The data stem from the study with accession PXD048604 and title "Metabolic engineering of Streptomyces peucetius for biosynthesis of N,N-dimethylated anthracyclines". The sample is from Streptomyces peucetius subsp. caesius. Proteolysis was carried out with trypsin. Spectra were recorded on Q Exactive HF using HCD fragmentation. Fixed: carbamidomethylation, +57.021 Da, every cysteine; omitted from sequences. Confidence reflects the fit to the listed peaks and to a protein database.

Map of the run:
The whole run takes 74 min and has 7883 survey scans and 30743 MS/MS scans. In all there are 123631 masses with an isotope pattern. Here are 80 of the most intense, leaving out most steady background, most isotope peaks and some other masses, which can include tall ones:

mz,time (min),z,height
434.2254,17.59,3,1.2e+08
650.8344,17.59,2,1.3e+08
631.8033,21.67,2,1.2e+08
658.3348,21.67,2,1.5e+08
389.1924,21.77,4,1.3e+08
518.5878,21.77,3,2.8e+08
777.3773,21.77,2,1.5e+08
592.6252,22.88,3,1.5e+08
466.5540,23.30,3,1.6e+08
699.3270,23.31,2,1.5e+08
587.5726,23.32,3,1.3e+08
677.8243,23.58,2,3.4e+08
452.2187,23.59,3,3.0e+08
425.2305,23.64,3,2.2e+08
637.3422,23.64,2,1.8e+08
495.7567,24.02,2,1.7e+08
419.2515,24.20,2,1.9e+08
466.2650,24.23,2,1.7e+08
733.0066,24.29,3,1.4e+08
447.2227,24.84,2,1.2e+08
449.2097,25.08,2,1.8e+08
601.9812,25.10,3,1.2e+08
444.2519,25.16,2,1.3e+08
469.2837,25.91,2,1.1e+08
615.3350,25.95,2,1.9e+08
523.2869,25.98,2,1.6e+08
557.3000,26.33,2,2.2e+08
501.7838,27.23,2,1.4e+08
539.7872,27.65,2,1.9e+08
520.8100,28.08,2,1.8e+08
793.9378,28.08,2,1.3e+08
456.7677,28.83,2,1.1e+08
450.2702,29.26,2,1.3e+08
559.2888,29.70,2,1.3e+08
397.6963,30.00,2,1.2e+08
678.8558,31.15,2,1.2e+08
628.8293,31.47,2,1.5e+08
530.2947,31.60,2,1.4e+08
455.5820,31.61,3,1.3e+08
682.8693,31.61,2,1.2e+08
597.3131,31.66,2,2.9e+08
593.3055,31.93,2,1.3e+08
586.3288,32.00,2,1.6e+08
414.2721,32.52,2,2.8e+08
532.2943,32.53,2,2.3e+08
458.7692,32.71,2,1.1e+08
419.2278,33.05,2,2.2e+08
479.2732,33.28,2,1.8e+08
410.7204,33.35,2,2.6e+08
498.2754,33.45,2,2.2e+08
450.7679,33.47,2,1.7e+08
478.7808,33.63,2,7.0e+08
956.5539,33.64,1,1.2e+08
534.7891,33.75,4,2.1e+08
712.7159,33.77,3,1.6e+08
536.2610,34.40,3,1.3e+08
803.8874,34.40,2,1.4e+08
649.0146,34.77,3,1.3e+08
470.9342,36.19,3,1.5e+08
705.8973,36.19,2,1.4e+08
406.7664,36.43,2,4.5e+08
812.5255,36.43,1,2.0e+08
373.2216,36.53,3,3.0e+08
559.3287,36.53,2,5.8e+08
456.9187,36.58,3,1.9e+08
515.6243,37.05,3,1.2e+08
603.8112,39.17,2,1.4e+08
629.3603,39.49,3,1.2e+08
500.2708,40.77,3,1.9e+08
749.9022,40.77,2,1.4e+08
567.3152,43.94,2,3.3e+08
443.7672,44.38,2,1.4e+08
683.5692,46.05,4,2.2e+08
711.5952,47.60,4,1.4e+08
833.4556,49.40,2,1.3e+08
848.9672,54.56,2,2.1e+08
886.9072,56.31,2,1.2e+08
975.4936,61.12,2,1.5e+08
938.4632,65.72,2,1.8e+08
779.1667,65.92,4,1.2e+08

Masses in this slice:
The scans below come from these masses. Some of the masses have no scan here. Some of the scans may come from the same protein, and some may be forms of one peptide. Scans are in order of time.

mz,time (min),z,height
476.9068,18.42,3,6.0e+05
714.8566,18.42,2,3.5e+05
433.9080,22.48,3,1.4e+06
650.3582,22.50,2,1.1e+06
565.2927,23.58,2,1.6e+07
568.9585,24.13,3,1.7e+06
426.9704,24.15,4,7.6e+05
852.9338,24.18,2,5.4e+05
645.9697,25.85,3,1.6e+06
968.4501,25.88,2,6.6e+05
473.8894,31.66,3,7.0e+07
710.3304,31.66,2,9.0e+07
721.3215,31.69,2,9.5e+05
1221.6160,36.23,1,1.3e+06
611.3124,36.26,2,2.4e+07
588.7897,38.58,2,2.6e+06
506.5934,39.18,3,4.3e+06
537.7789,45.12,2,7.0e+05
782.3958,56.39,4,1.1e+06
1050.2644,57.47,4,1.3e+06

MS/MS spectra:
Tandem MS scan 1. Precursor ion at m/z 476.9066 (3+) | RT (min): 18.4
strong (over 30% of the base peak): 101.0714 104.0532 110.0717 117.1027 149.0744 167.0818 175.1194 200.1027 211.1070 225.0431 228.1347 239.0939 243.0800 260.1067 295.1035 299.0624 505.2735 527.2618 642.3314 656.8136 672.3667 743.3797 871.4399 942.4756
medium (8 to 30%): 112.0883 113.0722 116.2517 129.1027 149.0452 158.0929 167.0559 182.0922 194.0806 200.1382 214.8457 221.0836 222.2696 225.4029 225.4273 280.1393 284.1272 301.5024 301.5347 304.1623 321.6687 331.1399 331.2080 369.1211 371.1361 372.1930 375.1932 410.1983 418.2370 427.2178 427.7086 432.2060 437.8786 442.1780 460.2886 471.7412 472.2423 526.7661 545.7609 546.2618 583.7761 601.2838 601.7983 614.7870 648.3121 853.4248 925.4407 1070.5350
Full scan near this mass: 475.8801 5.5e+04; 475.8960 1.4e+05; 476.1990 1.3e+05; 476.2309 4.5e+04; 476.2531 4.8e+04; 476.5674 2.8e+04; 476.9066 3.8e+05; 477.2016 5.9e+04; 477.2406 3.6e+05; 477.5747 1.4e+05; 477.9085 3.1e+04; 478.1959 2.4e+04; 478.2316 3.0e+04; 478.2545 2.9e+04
Fragment matches:
101.0714,immonium Q
104.0532,immonium M
110.0717,immonium H
112.0883,immonium R-NH3
158.0929,y1-NH3
175.1194,y1
200.1027,internal QA
200.1382,a2
211.1070,b2-NH3
228.1347,b2
260.1067,internal QM
321.6687,y6^2
331.2080,y3
372.1930,y7^2
418.2370,y4
427.2178,y8-H2O^2
427.7086,y8-NH3^2
471.7412,y9^2
472.2423,y9^2 13C
505.2735,y5
526.7661,y10-H2O^2
527.2618,y10-NH3^2
642.3314,y6
656.8136,y12-NH3^2
743.3797,y7
853.4248,y8-H2O
871.4399,y8
925.4407,y9-NH3
942.4756,y9
1070.5350,y10
Call: VQMQAQTHSSGVR
Reliability: high

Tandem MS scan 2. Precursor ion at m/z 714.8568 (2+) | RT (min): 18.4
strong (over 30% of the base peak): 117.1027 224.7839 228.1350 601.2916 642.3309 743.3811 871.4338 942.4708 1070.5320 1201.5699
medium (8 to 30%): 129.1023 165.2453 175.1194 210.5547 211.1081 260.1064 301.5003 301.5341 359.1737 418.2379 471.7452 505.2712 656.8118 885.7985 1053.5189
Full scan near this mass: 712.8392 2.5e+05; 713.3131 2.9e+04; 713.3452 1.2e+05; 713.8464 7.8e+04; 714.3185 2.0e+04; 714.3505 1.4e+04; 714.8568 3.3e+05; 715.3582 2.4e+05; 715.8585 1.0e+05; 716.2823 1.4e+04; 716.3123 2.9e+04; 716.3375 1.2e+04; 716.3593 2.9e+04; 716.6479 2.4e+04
Same neutral mass as scan 1, in a different charge state and at about the same time. The peaks in common include that scan's y4, y5, y6, y7, y8, y9, y9^2 and y10.
Fragment matches:
175.1194,y1
211.1081,b2-NH3
228.1350,b2
260.1064,internal QM
359.1737,b3
418.2379,y4
471.7452,y9^2
505.2712,y5
601.2916,y11^2
642.3309,y6
656.8118,y12-NH3^2
743.3811,y7
871.4338,y8
942.4708,y9
1053.5189,y10-NH3
1070.5320,y10
1201.5699,y11
Call: VQMQAQTHSSGVR
Reliability: high

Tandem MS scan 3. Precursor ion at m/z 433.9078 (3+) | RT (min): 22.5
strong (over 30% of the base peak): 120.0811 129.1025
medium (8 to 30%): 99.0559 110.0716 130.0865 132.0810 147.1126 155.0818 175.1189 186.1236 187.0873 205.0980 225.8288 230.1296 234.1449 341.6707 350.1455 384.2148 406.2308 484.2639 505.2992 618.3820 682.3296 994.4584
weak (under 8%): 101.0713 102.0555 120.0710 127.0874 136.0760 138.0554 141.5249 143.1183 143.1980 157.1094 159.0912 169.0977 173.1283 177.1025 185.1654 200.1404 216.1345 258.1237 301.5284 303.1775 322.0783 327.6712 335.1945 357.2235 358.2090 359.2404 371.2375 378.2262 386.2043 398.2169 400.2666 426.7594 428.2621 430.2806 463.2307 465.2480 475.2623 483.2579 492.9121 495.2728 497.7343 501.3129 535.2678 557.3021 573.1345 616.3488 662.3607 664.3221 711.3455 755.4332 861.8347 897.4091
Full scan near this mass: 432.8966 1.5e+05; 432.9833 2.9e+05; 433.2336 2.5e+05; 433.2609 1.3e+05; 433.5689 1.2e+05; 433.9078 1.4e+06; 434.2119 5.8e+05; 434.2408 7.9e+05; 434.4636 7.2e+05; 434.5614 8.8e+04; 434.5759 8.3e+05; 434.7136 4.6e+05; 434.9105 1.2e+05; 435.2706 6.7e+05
Fragment matches:
110.0716,immonium H
120.0811,immonium F
129.1025,y1-H2O
130.0865,y1-NH3
147.1126,y1
177.1025,a2
186.1236,internal GK
187.0873,b2-H2O
205.0980,b2
216.1345,y2-H2O
234.1449,y2
335.1945,y3
341.6707,b6^2
350.1455,internal PDH
378.2262,y7^2
398.2169,b7^2
406.2308,y4
463.2307,internal PDHI
465.2480,internal DHIV
475.2623,y9-H2O^2
483.2579,b9^2
484.2639,y9^2
505.2992,y5
618.3820,y6
664.3221,b6-H2O
682.3296,b6
755.4332,y7
Call: FGKPDHIVATSK
Reliability: high
Further peaks fit a co-eluting peptide: AWPGAKEPGESEHGGPK [z=4] - b2 258.1237, y4 358.2090, y7 711.3455, y9 897.4091, y10 994.4584

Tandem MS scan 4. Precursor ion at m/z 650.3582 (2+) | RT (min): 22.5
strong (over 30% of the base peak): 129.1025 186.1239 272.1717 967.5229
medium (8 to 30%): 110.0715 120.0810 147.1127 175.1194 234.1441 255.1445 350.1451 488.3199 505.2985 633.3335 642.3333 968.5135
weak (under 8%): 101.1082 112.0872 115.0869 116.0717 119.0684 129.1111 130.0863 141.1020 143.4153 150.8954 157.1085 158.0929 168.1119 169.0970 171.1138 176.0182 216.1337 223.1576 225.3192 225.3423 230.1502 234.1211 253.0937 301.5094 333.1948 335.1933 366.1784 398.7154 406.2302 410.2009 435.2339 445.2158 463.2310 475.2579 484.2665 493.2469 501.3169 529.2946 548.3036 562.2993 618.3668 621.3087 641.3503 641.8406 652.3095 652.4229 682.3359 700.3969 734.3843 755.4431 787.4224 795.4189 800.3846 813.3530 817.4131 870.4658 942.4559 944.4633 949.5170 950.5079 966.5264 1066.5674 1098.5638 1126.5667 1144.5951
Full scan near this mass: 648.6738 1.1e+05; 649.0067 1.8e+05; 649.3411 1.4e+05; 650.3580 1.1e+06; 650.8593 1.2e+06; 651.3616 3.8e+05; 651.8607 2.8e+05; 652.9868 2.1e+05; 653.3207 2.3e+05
The same neutral mass as scan 3, in a different charge state and at about the same time. Recurring here: that scan's b6, y1, y2, y3, y4, y5, y7 and y9^2.
Fragment matches:
101.1082,immonium K
110.0715,immonium H
120.0810,immonium F
129.1025,y1-H2O
130.0863,y1-NH3
147.1127,y1
216.1337,y2-H2O
234.1441,y2
333.1948,b3
335.1933,y3
350.1451,internal PDH
366.1784,internal DHI
406.2302,y4
463.2310,internal PDHI
475.2579,y9-H2O^2
484.2665,y9^2
505.2985,y5
548.3036,y10^2
562.2993,internal PDHIV
633.3335,internal PDHIVA
641.3503,precursor-H2O^2
641.8406,precursor-NH3^2
682.3359,b6
755.4431,y7
795.4189,b7
870.4658,y8
949.5170,y9-H2O
950.5079,y9-NH3
967.5229,y9
1066.5674,b10
Call: FGKPDHIVATSK
Reliability: high

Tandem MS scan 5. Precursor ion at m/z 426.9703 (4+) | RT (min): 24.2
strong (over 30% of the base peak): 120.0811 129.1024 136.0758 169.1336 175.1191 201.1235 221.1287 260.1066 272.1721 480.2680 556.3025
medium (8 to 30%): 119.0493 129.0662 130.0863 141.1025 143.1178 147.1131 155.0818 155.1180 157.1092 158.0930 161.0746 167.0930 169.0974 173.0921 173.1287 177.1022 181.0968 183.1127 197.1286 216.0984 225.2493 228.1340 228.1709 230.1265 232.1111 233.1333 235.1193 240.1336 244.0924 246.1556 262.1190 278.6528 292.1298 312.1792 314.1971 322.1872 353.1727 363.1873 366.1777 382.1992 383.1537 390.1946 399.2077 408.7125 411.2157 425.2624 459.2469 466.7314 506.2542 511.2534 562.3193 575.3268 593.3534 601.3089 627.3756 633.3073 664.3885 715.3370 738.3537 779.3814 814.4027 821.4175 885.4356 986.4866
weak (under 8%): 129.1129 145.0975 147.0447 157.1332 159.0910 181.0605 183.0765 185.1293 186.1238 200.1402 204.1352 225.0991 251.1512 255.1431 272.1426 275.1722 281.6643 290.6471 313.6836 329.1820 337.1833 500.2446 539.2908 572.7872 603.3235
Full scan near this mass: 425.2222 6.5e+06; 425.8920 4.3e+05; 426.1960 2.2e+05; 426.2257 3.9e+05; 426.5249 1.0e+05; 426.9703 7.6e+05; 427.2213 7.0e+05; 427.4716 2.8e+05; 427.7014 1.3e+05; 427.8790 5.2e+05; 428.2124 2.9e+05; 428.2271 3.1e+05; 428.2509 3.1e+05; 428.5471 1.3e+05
Fragment matches:
120.0811,immonium F
129.1024,y1-H2O
130.0863,y1-NH3
147.1131,y1
173.0921,y3-H2O^2
221.1287,a2
272.1426,y7^3
363.1873,y3
500.2446,y4
603.3235,b11^2
715.3370,y6
814.4027,y7
885.4356,y8
986.4866,y9
Call: TFNEVKTAVNTHSEK
Reliability: high

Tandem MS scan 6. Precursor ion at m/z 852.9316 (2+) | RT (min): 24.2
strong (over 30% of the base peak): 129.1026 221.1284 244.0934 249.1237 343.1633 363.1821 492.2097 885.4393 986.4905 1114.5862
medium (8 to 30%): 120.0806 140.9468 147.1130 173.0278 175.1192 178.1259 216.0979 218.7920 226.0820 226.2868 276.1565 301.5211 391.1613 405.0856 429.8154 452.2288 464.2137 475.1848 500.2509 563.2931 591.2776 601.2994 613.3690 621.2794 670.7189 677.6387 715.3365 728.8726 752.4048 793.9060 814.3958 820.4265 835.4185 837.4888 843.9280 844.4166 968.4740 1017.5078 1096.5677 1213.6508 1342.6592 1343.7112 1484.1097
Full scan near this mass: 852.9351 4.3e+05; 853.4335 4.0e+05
Same neutral mass as scan 5, at another charge and at about the same time. Recurring here: scan 5's y1, y3, y4, y6, y7, y8 and y9.
Fragment matches:
120.0806,immonium F
129.1026,y1-H2O
147.1130,y1
216.0979,internal NT
221.1284,a2
226.0820,internal NE-H2O
244.0934,internal NE
249.1237,b2
276.1565,y2
343.1633,internal NEV
363.1821,y3
391.1613,internal FNE
452.2288,internal VNTH
464.2137,a4
475.1848,b4-NH3
492.2097,b4
500.2509,y4
591.2776,b5
601.2994,y5
715.3365,y6
728.8726,y13^2
793.9060,y14-NH3^2
814.3958,y7
820.4265,b7
843.9280,precursor-H2O^2
844.4166,precursor-NH3^2
885.4393,y8
968.4740,y9-H2O
986.4905,y9
1096.5677,y10-H2O
1114.5862,y10
1213.6508,y11
1342.6592,b12
Call: TFNEVKTAVNTHSEK
Reliability: high

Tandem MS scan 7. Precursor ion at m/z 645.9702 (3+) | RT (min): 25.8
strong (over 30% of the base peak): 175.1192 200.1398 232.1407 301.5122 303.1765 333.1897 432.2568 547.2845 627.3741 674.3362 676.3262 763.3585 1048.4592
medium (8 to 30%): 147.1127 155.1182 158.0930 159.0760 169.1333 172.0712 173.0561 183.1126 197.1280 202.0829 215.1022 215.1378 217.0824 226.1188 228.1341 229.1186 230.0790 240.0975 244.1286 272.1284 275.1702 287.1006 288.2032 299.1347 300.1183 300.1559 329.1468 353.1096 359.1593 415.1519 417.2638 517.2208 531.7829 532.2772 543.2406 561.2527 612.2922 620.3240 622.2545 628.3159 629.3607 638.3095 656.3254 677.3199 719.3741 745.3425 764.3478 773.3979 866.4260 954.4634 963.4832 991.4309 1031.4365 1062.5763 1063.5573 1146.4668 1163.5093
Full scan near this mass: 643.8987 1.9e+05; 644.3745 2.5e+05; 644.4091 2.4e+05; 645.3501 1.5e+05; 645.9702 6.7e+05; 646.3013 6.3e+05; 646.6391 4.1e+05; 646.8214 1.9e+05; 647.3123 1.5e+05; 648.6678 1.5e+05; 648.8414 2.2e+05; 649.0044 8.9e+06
Fragment matches:
158.0930,y1-NH3
159.0760,internal TG
172.0712,internal GN
173.0561,internal DG
175.1192,y1
197.1280,internal TI-H2O
202.0829,internal NS
215.1022,internal VD
215.1378,internal TI
217.0824,internal DT
226.1188,b2-H2O
230.0790,internal DGG
232.1407,y2
244.1286,b2
287.1006,internal DGGG
329.1468,internal VDGG
333.1897,y3
359.1593,b3
432.2568,y4
543.2406,b5-H2O
547.2845,y5
561.2527,b5
656.3254,b6-H2O
674.3362,b6
676.3262,y6
745.3425,y7-H2O
763.3585,y7
773.3979,b7
1031.4365,y11-NH3
1048.4592,y11
1146.4668,y12-NH3
Call: KDDTTIVDGGGNSEDVTGR
Reliability: high

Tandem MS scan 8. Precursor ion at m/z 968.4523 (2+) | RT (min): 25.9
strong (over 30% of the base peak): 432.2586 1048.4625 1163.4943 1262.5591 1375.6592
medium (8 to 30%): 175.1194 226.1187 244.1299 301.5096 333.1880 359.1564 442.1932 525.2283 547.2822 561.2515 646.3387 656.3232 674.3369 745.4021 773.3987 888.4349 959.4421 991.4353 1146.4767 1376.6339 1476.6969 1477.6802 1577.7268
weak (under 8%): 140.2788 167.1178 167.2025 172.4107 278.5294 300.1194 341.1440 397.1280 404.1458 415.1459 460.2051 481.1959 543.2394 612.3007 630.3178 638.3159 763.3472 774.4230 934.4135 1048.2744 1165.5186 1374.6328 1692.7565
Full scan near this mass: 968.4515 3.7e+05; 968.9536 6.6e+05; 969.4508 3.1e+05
Same neutral mass as scan 7, at another charge and at about the same time. Recurring here: scan 7's b6, b7, y1, y3, y4, y5, y7 and y11.
Fragment matches:
175.1194,y1
226.1187,b2-H2O
244.1299,b2
333.1880,y3
341.1440,b3-H2O
359.1564,b3
432.2586,y4
442.1932,b4-H2O
460.2051,b4
543.2394,b5-H2O
547.2822,y5
561.2515,b5
646.3387,a6
656.3232,b6-H2O
674.3369,b6
763.3472,y7
773.3987,b7
888.4349,b8
934.4135,y9
959.4421,precursor-H2O^2
991.4353,y10
1048.4625,y11
1146.4767,y12-NH3
1163.4943,y12
1262.5591,y13
1375.6592,y14
1476.6969,y15
1577.7268,y16
1692.7565,y17
Call: KDDTTIVDGGGNSEDVTGR
Reliability: fairly high

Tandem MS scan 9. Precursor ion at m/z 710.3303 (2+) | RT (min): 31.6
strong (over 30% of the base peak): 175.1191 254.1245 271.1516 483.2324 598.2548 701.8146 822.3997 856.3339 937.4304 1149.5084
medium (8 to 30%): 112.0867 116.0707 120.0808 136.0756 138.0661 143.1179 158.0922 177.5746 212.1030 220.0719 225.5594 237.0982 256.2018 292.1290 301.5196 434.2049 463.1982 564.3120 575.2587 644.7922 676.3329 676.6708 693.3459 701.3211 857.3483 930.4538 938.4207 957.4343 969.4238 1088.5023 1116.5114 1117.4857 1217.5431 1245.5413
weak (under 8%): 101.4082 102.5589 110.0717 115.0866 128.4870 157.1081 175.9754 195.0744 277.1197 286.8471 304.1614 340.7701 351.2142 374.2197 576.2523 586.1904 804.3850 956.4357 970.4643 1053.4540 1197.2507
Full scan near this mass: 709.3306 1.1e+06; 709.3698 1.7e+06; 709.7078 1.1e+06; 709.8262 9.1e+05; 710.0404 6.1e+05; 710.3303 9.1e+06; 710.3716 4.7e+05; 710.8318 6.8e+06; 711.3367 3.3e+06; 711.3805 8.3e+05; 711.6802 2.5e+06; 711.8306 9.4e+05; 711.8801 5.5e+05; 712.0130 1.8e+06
Fragment matches:
112.0867,immonium R-NH3
120.0808,immonium F
157.1081,y1-H2O
158.0922,y1-NH3
175.1191,y1
254.1245,b2-NH3
271.1516,b2
277.1197,internal FE
304.1614,y2
434.2049,y3-NH3
483.2324,b4
564.3120,y4
575.2587,y9^2
598.2548,b5
644.7922,y10-NH3^2
676.3329,y5-NH3
693.3459,y5
701.3211,precursor-H2O^2
701.8146,precursor-NH3^2
804.3850,y6-H2O
822.3997,y6
856.3339,b7
937.4304,y7
969.4238,b8
1088.5023,a9
1116.5114,b9
1149.5084,y9
1217.5431,a10
1245.5413,b10
Call: NRPDDEELFER
Reliability: high

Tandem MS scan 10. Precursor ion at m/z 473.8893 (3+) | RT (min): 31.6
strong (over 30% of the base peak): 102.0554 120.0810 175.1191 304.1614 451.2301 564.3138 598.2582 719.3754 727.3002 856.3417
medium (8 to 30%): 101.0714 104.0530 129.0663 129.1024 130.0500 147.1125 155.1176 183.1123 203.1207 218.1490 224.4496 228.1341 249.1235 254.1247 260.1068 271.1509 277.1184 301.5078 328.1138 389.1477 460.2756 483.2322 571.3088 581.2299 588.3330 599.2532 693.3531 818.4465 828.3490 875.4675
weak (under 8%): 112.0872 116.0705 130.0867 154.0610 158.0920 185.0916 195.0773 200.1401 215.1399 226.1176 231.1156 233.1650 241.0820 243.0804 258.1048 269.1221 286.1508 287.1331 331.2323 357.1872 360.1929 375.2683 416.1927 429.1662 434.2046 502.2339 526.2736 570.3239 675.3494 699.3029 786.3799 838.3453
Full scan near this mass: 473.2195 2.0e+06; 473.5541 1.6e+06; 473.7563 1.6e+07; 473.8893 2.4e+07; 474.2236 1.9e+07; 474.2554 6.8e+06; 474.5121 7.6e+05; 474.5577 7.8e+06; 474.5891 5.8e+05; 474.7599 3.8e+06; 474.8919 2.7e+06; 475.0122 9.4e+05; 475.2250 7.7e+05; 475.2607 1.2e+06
Same neutral mass as scan 9, at another charge and at about the same time. Recurring here: that scan's b2, b4, b5, b7, y1, y2, y4 and y5.
Fragment matches:
102.0554,immonium E
112.0872,immonium R-NH3
120.0810,immonium F
158.0920,y1-NH3
175.1191,y1
226.1176,y3^2
249.1235,internal FE-CO
254.1247,b2-NH3
271.1509,b2
277.1184,internal FE
286.1508,y2-H2O
287.1331,y2-NH3
304.1614,y2
328.1138,internal PDD
434.2046,y3-NH3
451.2301,y3
483.2322,b4
564.3138,y4
581.2299,b5-NH3
598.2582,b5
675.3494,y5-H2O
693.3531,y5
699.3029,a6
727.3002,b6
828.3490,a7
856.3417,b7
Call: NRPDDEELFER
Reliability: high

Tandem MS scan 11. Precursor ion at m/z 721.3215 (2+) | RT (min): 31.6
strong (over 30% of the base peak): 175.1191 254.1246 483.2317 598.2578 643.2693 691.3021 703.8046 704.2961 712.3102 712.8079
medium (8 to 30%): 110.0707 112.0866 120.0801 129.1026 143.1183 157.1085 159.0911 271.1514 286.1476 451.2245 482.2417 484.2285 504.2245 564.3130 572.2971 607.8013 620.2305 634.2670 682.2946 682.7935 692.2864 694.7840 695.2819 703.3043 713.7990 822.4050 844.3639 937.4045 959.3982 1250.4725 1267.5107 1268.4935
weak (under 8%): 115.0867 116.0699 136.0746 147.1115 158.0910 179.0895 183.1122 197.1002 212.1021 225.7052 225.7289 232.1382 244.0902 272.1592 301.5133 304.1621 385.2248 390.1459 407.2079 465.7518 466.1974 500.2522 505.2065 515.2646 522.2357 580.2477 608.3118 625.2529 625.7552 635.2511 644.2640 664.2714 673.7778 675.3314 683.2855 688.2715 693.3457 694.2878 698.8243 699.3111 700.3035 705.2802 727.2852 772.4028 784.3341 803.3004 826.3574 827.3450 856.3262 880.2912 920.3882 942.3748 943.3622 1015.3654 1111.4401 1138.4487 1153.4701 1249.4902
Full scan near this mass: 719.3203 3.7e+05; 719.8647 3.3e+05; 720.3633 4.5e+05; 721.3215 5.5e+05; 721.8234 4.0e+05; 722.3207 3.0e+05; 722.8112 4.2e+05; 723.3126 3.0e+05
Against scan 10, the neutral mass is about 21.98 Da heavier. Recurring here: scan 10's b2, b4, y1, y2, y3, y4 and y5. Shifted by that mass: that scan's b5 to 620.2305.
Fragment matches:
112.0866,immonium R-NH3
120.0801,immonium F
157.1085,y1-H2O
158.0910,y1-NH3
175.1191,y1
254.1246,b2-NH3
271.1514,b2
286.1476,y2-H2O
304.1621,y2
451.2245,y3
466.1974,b4-NH3
483.2317,b4
564.3130,y4
620.2305,b5
625.2529,b10-H2O^2
625.7552,b10-NH3^2
634.2670,b10^2
693.3457,y5
712.3102,precursor-H2O^2
712.8079,precursor-NH3^2
822.4050,y6
942.3748,y7-NH3
959.3982,y7
1153.4701,y9-H2O
1249.4902,b10-H2O
1250.4725,b10-NH3
1267.5107,b10
Call: NRPDDEELFER with a sodium ion in place of a proton (+21.982 Da) (unlocalised)
Reliability: fairly high

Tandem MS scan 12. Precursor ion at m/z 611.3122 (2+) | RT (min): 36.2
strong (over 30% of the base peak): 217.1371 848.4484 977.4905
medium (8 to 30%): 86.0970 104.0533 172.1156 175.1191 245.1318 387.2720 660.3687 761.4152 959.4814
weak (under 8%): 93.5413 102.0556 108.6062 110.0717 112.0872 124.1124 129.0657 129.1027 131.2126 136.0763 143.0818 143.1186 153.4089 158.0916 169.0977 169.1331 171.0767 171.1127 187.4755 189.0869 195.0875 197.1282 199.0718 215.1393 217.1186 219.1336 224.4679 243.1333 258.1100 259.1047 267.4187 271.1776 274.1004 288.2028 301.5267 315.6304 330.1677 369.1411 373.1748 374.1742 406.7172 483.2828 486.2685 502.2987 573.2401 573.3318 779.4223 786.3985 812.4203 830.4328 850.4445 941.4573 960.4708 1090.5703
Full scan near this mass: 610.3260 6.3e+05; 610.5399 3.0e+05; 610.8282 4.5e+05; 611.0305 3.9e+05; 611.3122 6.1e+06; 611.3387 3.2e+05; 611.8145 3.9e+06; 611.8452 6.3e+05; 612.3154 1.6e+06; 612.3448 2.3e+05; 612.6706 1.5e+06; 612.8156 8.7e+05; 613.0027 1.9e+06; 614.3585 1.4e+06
Fragment matches:
86.0970,immonium L/I
102.0556,immonium E
104.0533,immonium M
112.0872,immonium R-NH3
158.0916,y1-NH3
171.0767,internal ST-H2O
175.1191,y1
189.0869,internal ST
215.1393,internal LE-CO
217.1371,a2
243.1333,internal LE
245.1318,b2
271.1776,y2-NH3
288.2028,y2
330.1677,internal LES
373.1748,internal SADV
374.1742,b3
387.2720,y3
502.2987,y4
573.3318,y5
660.3687,y6
761.4152,y7
830.4328,y8-H2O
848.4484,y8
959.4814,y9-H2O
960.4708,y9-NH3
977.4905,y9
1090.5703,y10
Call: MLESTSADVLR
Reliability: high

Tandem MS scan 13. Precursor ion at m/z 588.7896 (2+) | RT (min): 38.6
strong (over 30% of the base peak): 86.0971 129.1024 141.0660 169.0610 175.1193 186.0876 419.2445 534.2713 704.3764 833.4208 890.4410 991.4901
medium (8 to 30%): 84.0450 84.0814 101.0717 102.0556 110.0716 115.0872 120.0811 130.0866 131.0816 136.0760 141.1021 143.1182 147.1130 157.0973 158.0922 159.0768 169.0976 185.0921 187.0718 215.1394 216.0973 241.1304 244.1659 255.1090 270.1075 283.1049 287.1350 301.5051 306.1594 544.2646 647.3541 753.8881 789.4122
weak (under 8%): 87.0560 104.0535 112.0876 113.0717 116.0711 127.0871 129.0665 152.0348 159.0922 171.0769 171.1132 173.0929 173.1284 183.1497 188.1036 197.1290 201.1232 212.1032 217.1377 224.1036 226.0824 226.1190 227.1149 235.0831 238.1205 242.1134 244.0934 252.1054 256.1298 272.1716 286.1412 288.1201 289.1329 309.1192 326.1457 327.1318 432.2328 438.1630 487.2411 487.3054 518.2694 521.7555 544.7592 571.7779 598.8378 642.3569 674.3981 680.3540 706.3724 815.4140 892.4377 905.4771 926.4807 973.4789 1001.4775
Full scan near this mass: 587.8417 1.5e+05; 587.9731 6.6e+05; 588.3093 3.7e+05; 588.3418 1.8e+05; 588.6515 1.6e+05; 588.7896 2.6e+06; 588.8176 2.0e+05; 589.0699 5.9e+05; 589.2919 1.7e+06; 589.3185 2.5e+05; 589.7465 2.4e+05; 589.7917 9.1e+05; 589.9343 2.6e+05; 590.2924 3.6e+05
Fragment matches:
84.0450,immonium E-H2O
86.0971,immonium L/I
87.0560,immonium N
102.0556,immonium E
104.0535,immonium M
112.0876,immonium R-NH3
131.0816,internal TG-CO
141.0660,internal TG-H2O
143.1182,internal GL-CO
158.0922,a2
159.0768,internal TG
169.0610,b2-NH3
171.1132,internal GL
175.1193,y1
186.0876,b2
187.0718,internal GE
188.1036,internal NT-CO
216.0973,internal NT
226.0824,internal GEG-H2O
244.0934,internal GEG
270.1075,b3-NH3
286.1412,internal GLD
287.1350,b3
288.1201,internal TGE
289.1329,y2-NH3
306.1594,y2
326.1457,b4-H2O
327.1318,b4-NH3
419.2445,y3
487.2411,y9-H2O^2
534.2713,y4
544.2646,y10-H2O^2
544.7592,y10-NH3^2
647.3541,y5
704.3764,y6
815.4140,y7-H2O
833.4208,y7
890.4410,y8
973.4789,y9-H2O
991.4901,y9
Call: ANTGEGLDLMR
Reliability: high

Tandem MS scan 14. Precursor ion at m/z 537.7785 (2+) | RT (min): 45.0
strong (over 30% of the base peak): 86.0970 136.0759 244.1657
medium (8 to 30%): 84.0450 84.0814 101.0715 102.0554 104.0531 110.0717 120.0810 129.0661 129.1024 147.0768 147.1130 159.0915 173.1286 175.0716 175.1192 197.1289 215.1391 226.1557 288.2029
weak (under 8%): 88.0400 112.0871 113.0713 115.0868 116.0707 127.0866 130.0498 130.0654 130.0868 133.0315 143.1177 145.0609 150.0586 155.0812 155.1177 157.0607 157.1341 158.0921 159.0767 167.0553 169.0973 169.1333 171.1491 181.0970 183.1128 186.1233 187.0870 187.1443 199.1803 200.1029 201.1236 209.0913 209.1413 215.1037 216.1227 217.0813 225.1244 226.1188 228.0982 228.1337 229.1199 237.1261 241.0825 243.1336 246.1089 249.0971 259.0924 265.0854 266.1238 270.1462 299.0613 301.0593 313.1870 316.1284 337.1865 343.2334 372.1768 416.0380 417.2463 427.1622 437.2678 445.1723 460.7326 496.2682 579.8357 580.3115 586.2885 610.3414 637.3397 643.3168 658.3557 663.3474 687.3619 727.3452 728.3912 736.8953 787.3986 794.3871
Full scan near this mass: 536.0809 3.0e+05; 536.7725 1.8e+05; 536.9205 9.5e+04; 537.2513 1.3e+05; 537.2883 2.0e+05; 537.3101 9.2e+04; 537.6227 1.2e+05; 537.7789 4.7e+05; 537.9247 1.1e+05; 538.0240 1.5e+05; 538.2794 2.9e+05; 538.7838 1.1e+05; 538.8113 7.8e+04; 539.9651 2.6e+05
Fragment matches:
84.0450,immonium E-H2O
84.0814,immonium K-NH3
86.0970,immonium L/I
102.0554,immonium E
129.1024,y1-H2O
130.0868,y1-NH3
147.0768,a2
147.1130,y1
157.0607,b2-H2O
159.0915,immonium W
175.0716,b2
226.1557,y2-H2O
244.1657,y2
270.1462,b3-H2O
343.2334,y3
372.1768,internal LEE
427.1622,internal EEW-H2O
445.1723,internal EEW
658.3557,y5
787.3986,y6
Call: SSLEEWVPK
Reliability: high

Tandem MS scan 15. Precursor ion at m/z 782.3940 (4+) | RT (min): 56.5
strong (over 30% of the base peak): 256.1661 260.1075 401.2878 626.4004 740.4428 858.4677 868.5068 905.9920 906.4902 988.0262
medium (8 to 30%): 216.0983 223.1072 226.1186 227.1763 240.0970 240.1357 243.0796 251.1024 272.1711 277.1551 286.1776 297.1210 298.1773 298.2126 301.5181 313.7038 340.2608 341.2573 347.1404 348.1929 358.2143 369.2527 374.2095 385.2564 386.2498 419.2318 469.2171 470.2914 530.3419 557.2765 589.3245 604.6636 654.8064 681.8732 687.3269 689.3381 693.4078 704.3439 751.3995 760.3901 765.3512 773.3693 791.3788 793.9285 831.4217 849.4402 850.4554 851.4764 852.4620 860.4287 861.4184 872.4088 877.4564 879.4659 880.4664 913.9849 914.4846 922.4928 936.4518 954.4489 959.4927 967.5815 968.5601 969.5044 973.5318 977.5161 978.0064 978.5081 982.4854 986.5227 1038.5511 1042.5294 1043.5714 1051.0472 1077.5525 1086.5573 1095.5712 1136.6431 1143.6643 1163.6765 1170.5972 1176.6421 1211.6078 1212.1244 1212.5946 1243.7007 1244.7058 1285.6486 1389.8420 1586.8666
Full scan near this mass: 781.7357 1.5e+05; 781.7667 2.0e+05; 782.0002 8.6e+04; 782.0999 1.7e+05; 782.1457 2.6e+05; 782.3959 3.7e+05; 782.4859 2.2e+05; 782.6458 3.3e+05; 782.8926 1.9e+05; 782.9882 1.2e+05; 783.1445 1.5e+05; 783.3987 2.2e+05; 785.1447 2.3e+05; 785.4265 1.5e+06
Fragment matches:
243.0796,b2-NH3
260.1075,b2
298.1773,internal SPL
313.7038,y5^2
347.1404,b3
348.1929,internal LFS
358.2143,internal PLF
401.2878,y3
557.2765,b5
626.4004,y5
687.3269,b6-NH3
693.4078,y11^2
704.3439,b6
740.4428,y6
773.3693,b7-H2O
791.3788,b7
851.4764,y7-NH3
858.4677,y14^2
868.5068,y7
913.9849,y15-NH3^2
914.4846,y15-NH3^2 13C
922.4928,y15^2
954.4489,b8
967.5815,y8
977.5161,y16-H2O^2
978.0064,y16-NH3^2
978.5081,y16-NH3^2 13C
986.5227,y16^2
1042.5294,y17-NH3^2
1051.0472,y17^2
1077.5525,y18-H2O^2
1086.5573,y18^2
1211.6078,y20^2
Call: MQSPLFSYAEQQSQDRYVVQNPQLLR picked at isotope +1
Reliability: high

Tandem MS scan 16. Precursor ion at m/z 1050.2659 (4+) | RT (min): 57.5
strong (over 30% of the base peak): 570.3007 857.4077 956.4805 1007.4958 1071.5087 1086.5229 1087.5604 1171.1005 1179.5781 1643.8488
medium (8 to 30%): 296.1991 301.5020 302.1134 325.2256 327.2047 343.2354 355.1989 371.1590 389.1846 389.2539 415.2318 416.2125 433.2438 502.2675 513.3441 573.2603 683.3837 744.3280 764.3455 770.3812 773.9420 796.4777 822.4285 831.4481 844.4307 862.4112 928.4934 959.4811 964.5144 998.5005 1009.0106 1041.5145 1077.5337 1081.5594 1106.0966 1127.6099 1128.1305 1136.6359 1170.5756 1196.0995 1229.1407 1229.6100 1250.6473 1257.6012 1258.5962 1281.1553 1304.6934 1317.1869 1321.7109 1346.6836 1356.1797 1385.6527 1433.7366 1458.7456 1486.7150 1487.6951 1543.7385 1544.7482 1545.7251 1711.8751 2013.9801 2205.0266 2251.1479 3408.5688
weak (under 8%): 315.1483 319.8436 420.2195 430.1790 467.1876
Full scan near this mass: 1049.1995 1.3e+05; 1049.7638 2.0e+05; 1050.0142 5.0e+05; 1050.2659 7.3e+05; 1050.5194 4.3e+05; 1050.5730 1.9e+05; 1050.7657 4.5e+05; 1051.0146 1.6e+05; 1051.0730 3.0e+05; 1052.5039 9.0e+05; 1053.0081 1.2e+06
Fragment matches:
296.1991,internal PVV
302.1134,internal DW
315.1483,internal WQ
327.2047,internal NLV
355.1989,internal TGPV
371.1590,internal PGTN(deam)
415.2318,y4-H2O
416.2125,y4-NH3
433.2438,y4
570.3007,y5
573.2603,b5
683.3837,y6
744.3280,b7
796.4777,y7
822.4285,y14^2
857.4077,b8
928.4934,a9
956.4805,b9
998.5005,y18-H2O^2
1007.4958,y18^2
1041.5145,b19^2
1071.5087,b10
1077.5337,y20-H2O^2
1086.5229,y20^2
1170.5756,y21-H2O^2
1179.5781,y21^2
1250.6473,y10
1257.6012,b11
1258.5962,b11 13C
1321.7109,y11
1346.6836,y25-H2O^2
1385.6527,b12
1458.7456,y12
1486.7150,b13
1543.7385,b14
1544.7482,b14 13C
1643.8488,y14
2013.9801,y18
Call: SVDRDGNLVDWQTGPVVWGTPGTN(deam)GQHAYYQLIHQGTK picked at isotope +2
Reliability: fairly high

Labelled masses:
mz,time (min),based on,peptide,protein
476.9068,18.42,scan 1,VQMQAQTHSSGVR,AIM24 family protein (A0ABY6IEC9)
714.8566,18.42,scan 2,VQMQAQTHSSGVR,AIM24 family protein (A0ABY6IEC9)
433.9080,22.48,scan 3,FGKPDHIVATSK,Ppx/GppA family phosphatase (A0ABY6ICQ5)
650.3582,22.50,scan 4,FGKPDHIVATSK,Ppx/GppA family phosphatase (A0ABY6ICQ5)
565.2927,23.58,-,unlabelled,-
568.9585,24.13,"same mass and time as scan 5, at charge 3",TFNEVKTAVNTHSEK,-
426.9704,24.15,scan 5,TFNEVKTAVNTHSEK,-
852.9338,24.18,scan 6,TFNEVKTAVNTHSEK,-
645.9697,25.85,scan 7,KDDTTIVDGGGNSEDVTGR,-
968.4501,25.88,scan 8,KDDTTIVDGGGNSEDVTGR,-
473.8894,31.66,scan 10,NRPDDEELFER,-
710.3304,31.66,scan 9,NRPDDEELFER,-
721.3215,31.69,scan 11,"NRPDDEELFER plus a sodium ion in place of a proton (+21.982 Da), site not determined",-
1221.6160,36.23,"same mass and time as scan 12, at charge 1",MLESTSADVLR,-
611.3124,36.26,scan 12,MLESTSADVLR,-
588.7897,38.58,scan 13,ANTGEGLDLMR,AIM24 family protein (A0ABY6IEC9)
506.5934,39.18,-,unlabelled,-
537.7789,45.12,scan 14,SSLEEWVPK,Ppx/GppA family phosphatase (A0ABY6ICQ5)
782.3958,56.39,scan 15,MQSPLFSYAEQQSQDRYVVQNPQLLR picked at isotope +1,AIM24 family protein (A0ABY6IEC9)
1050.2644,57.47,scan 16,SVDRDGNLVDWQTGPVVWGTPGTN(deam)GQHAYYQLIHQGTK picked at isotope +2,-

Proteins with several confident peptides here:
- Scans 1, 2, 13 and 15: 3 peptides of AIM24 family protein (OGH68_24300, A0ABY6IEC9). These scans cover residues 1-26, 65-75 and 179-191 of its 251 residues.
- Scans 3, 4 and 14: 2 peptides of Ppx/GppA family phosphatase (OGH68_20655, A0ABY6ICQ5). These scans cover residues 200-211 and 238-246 of its 310 residues.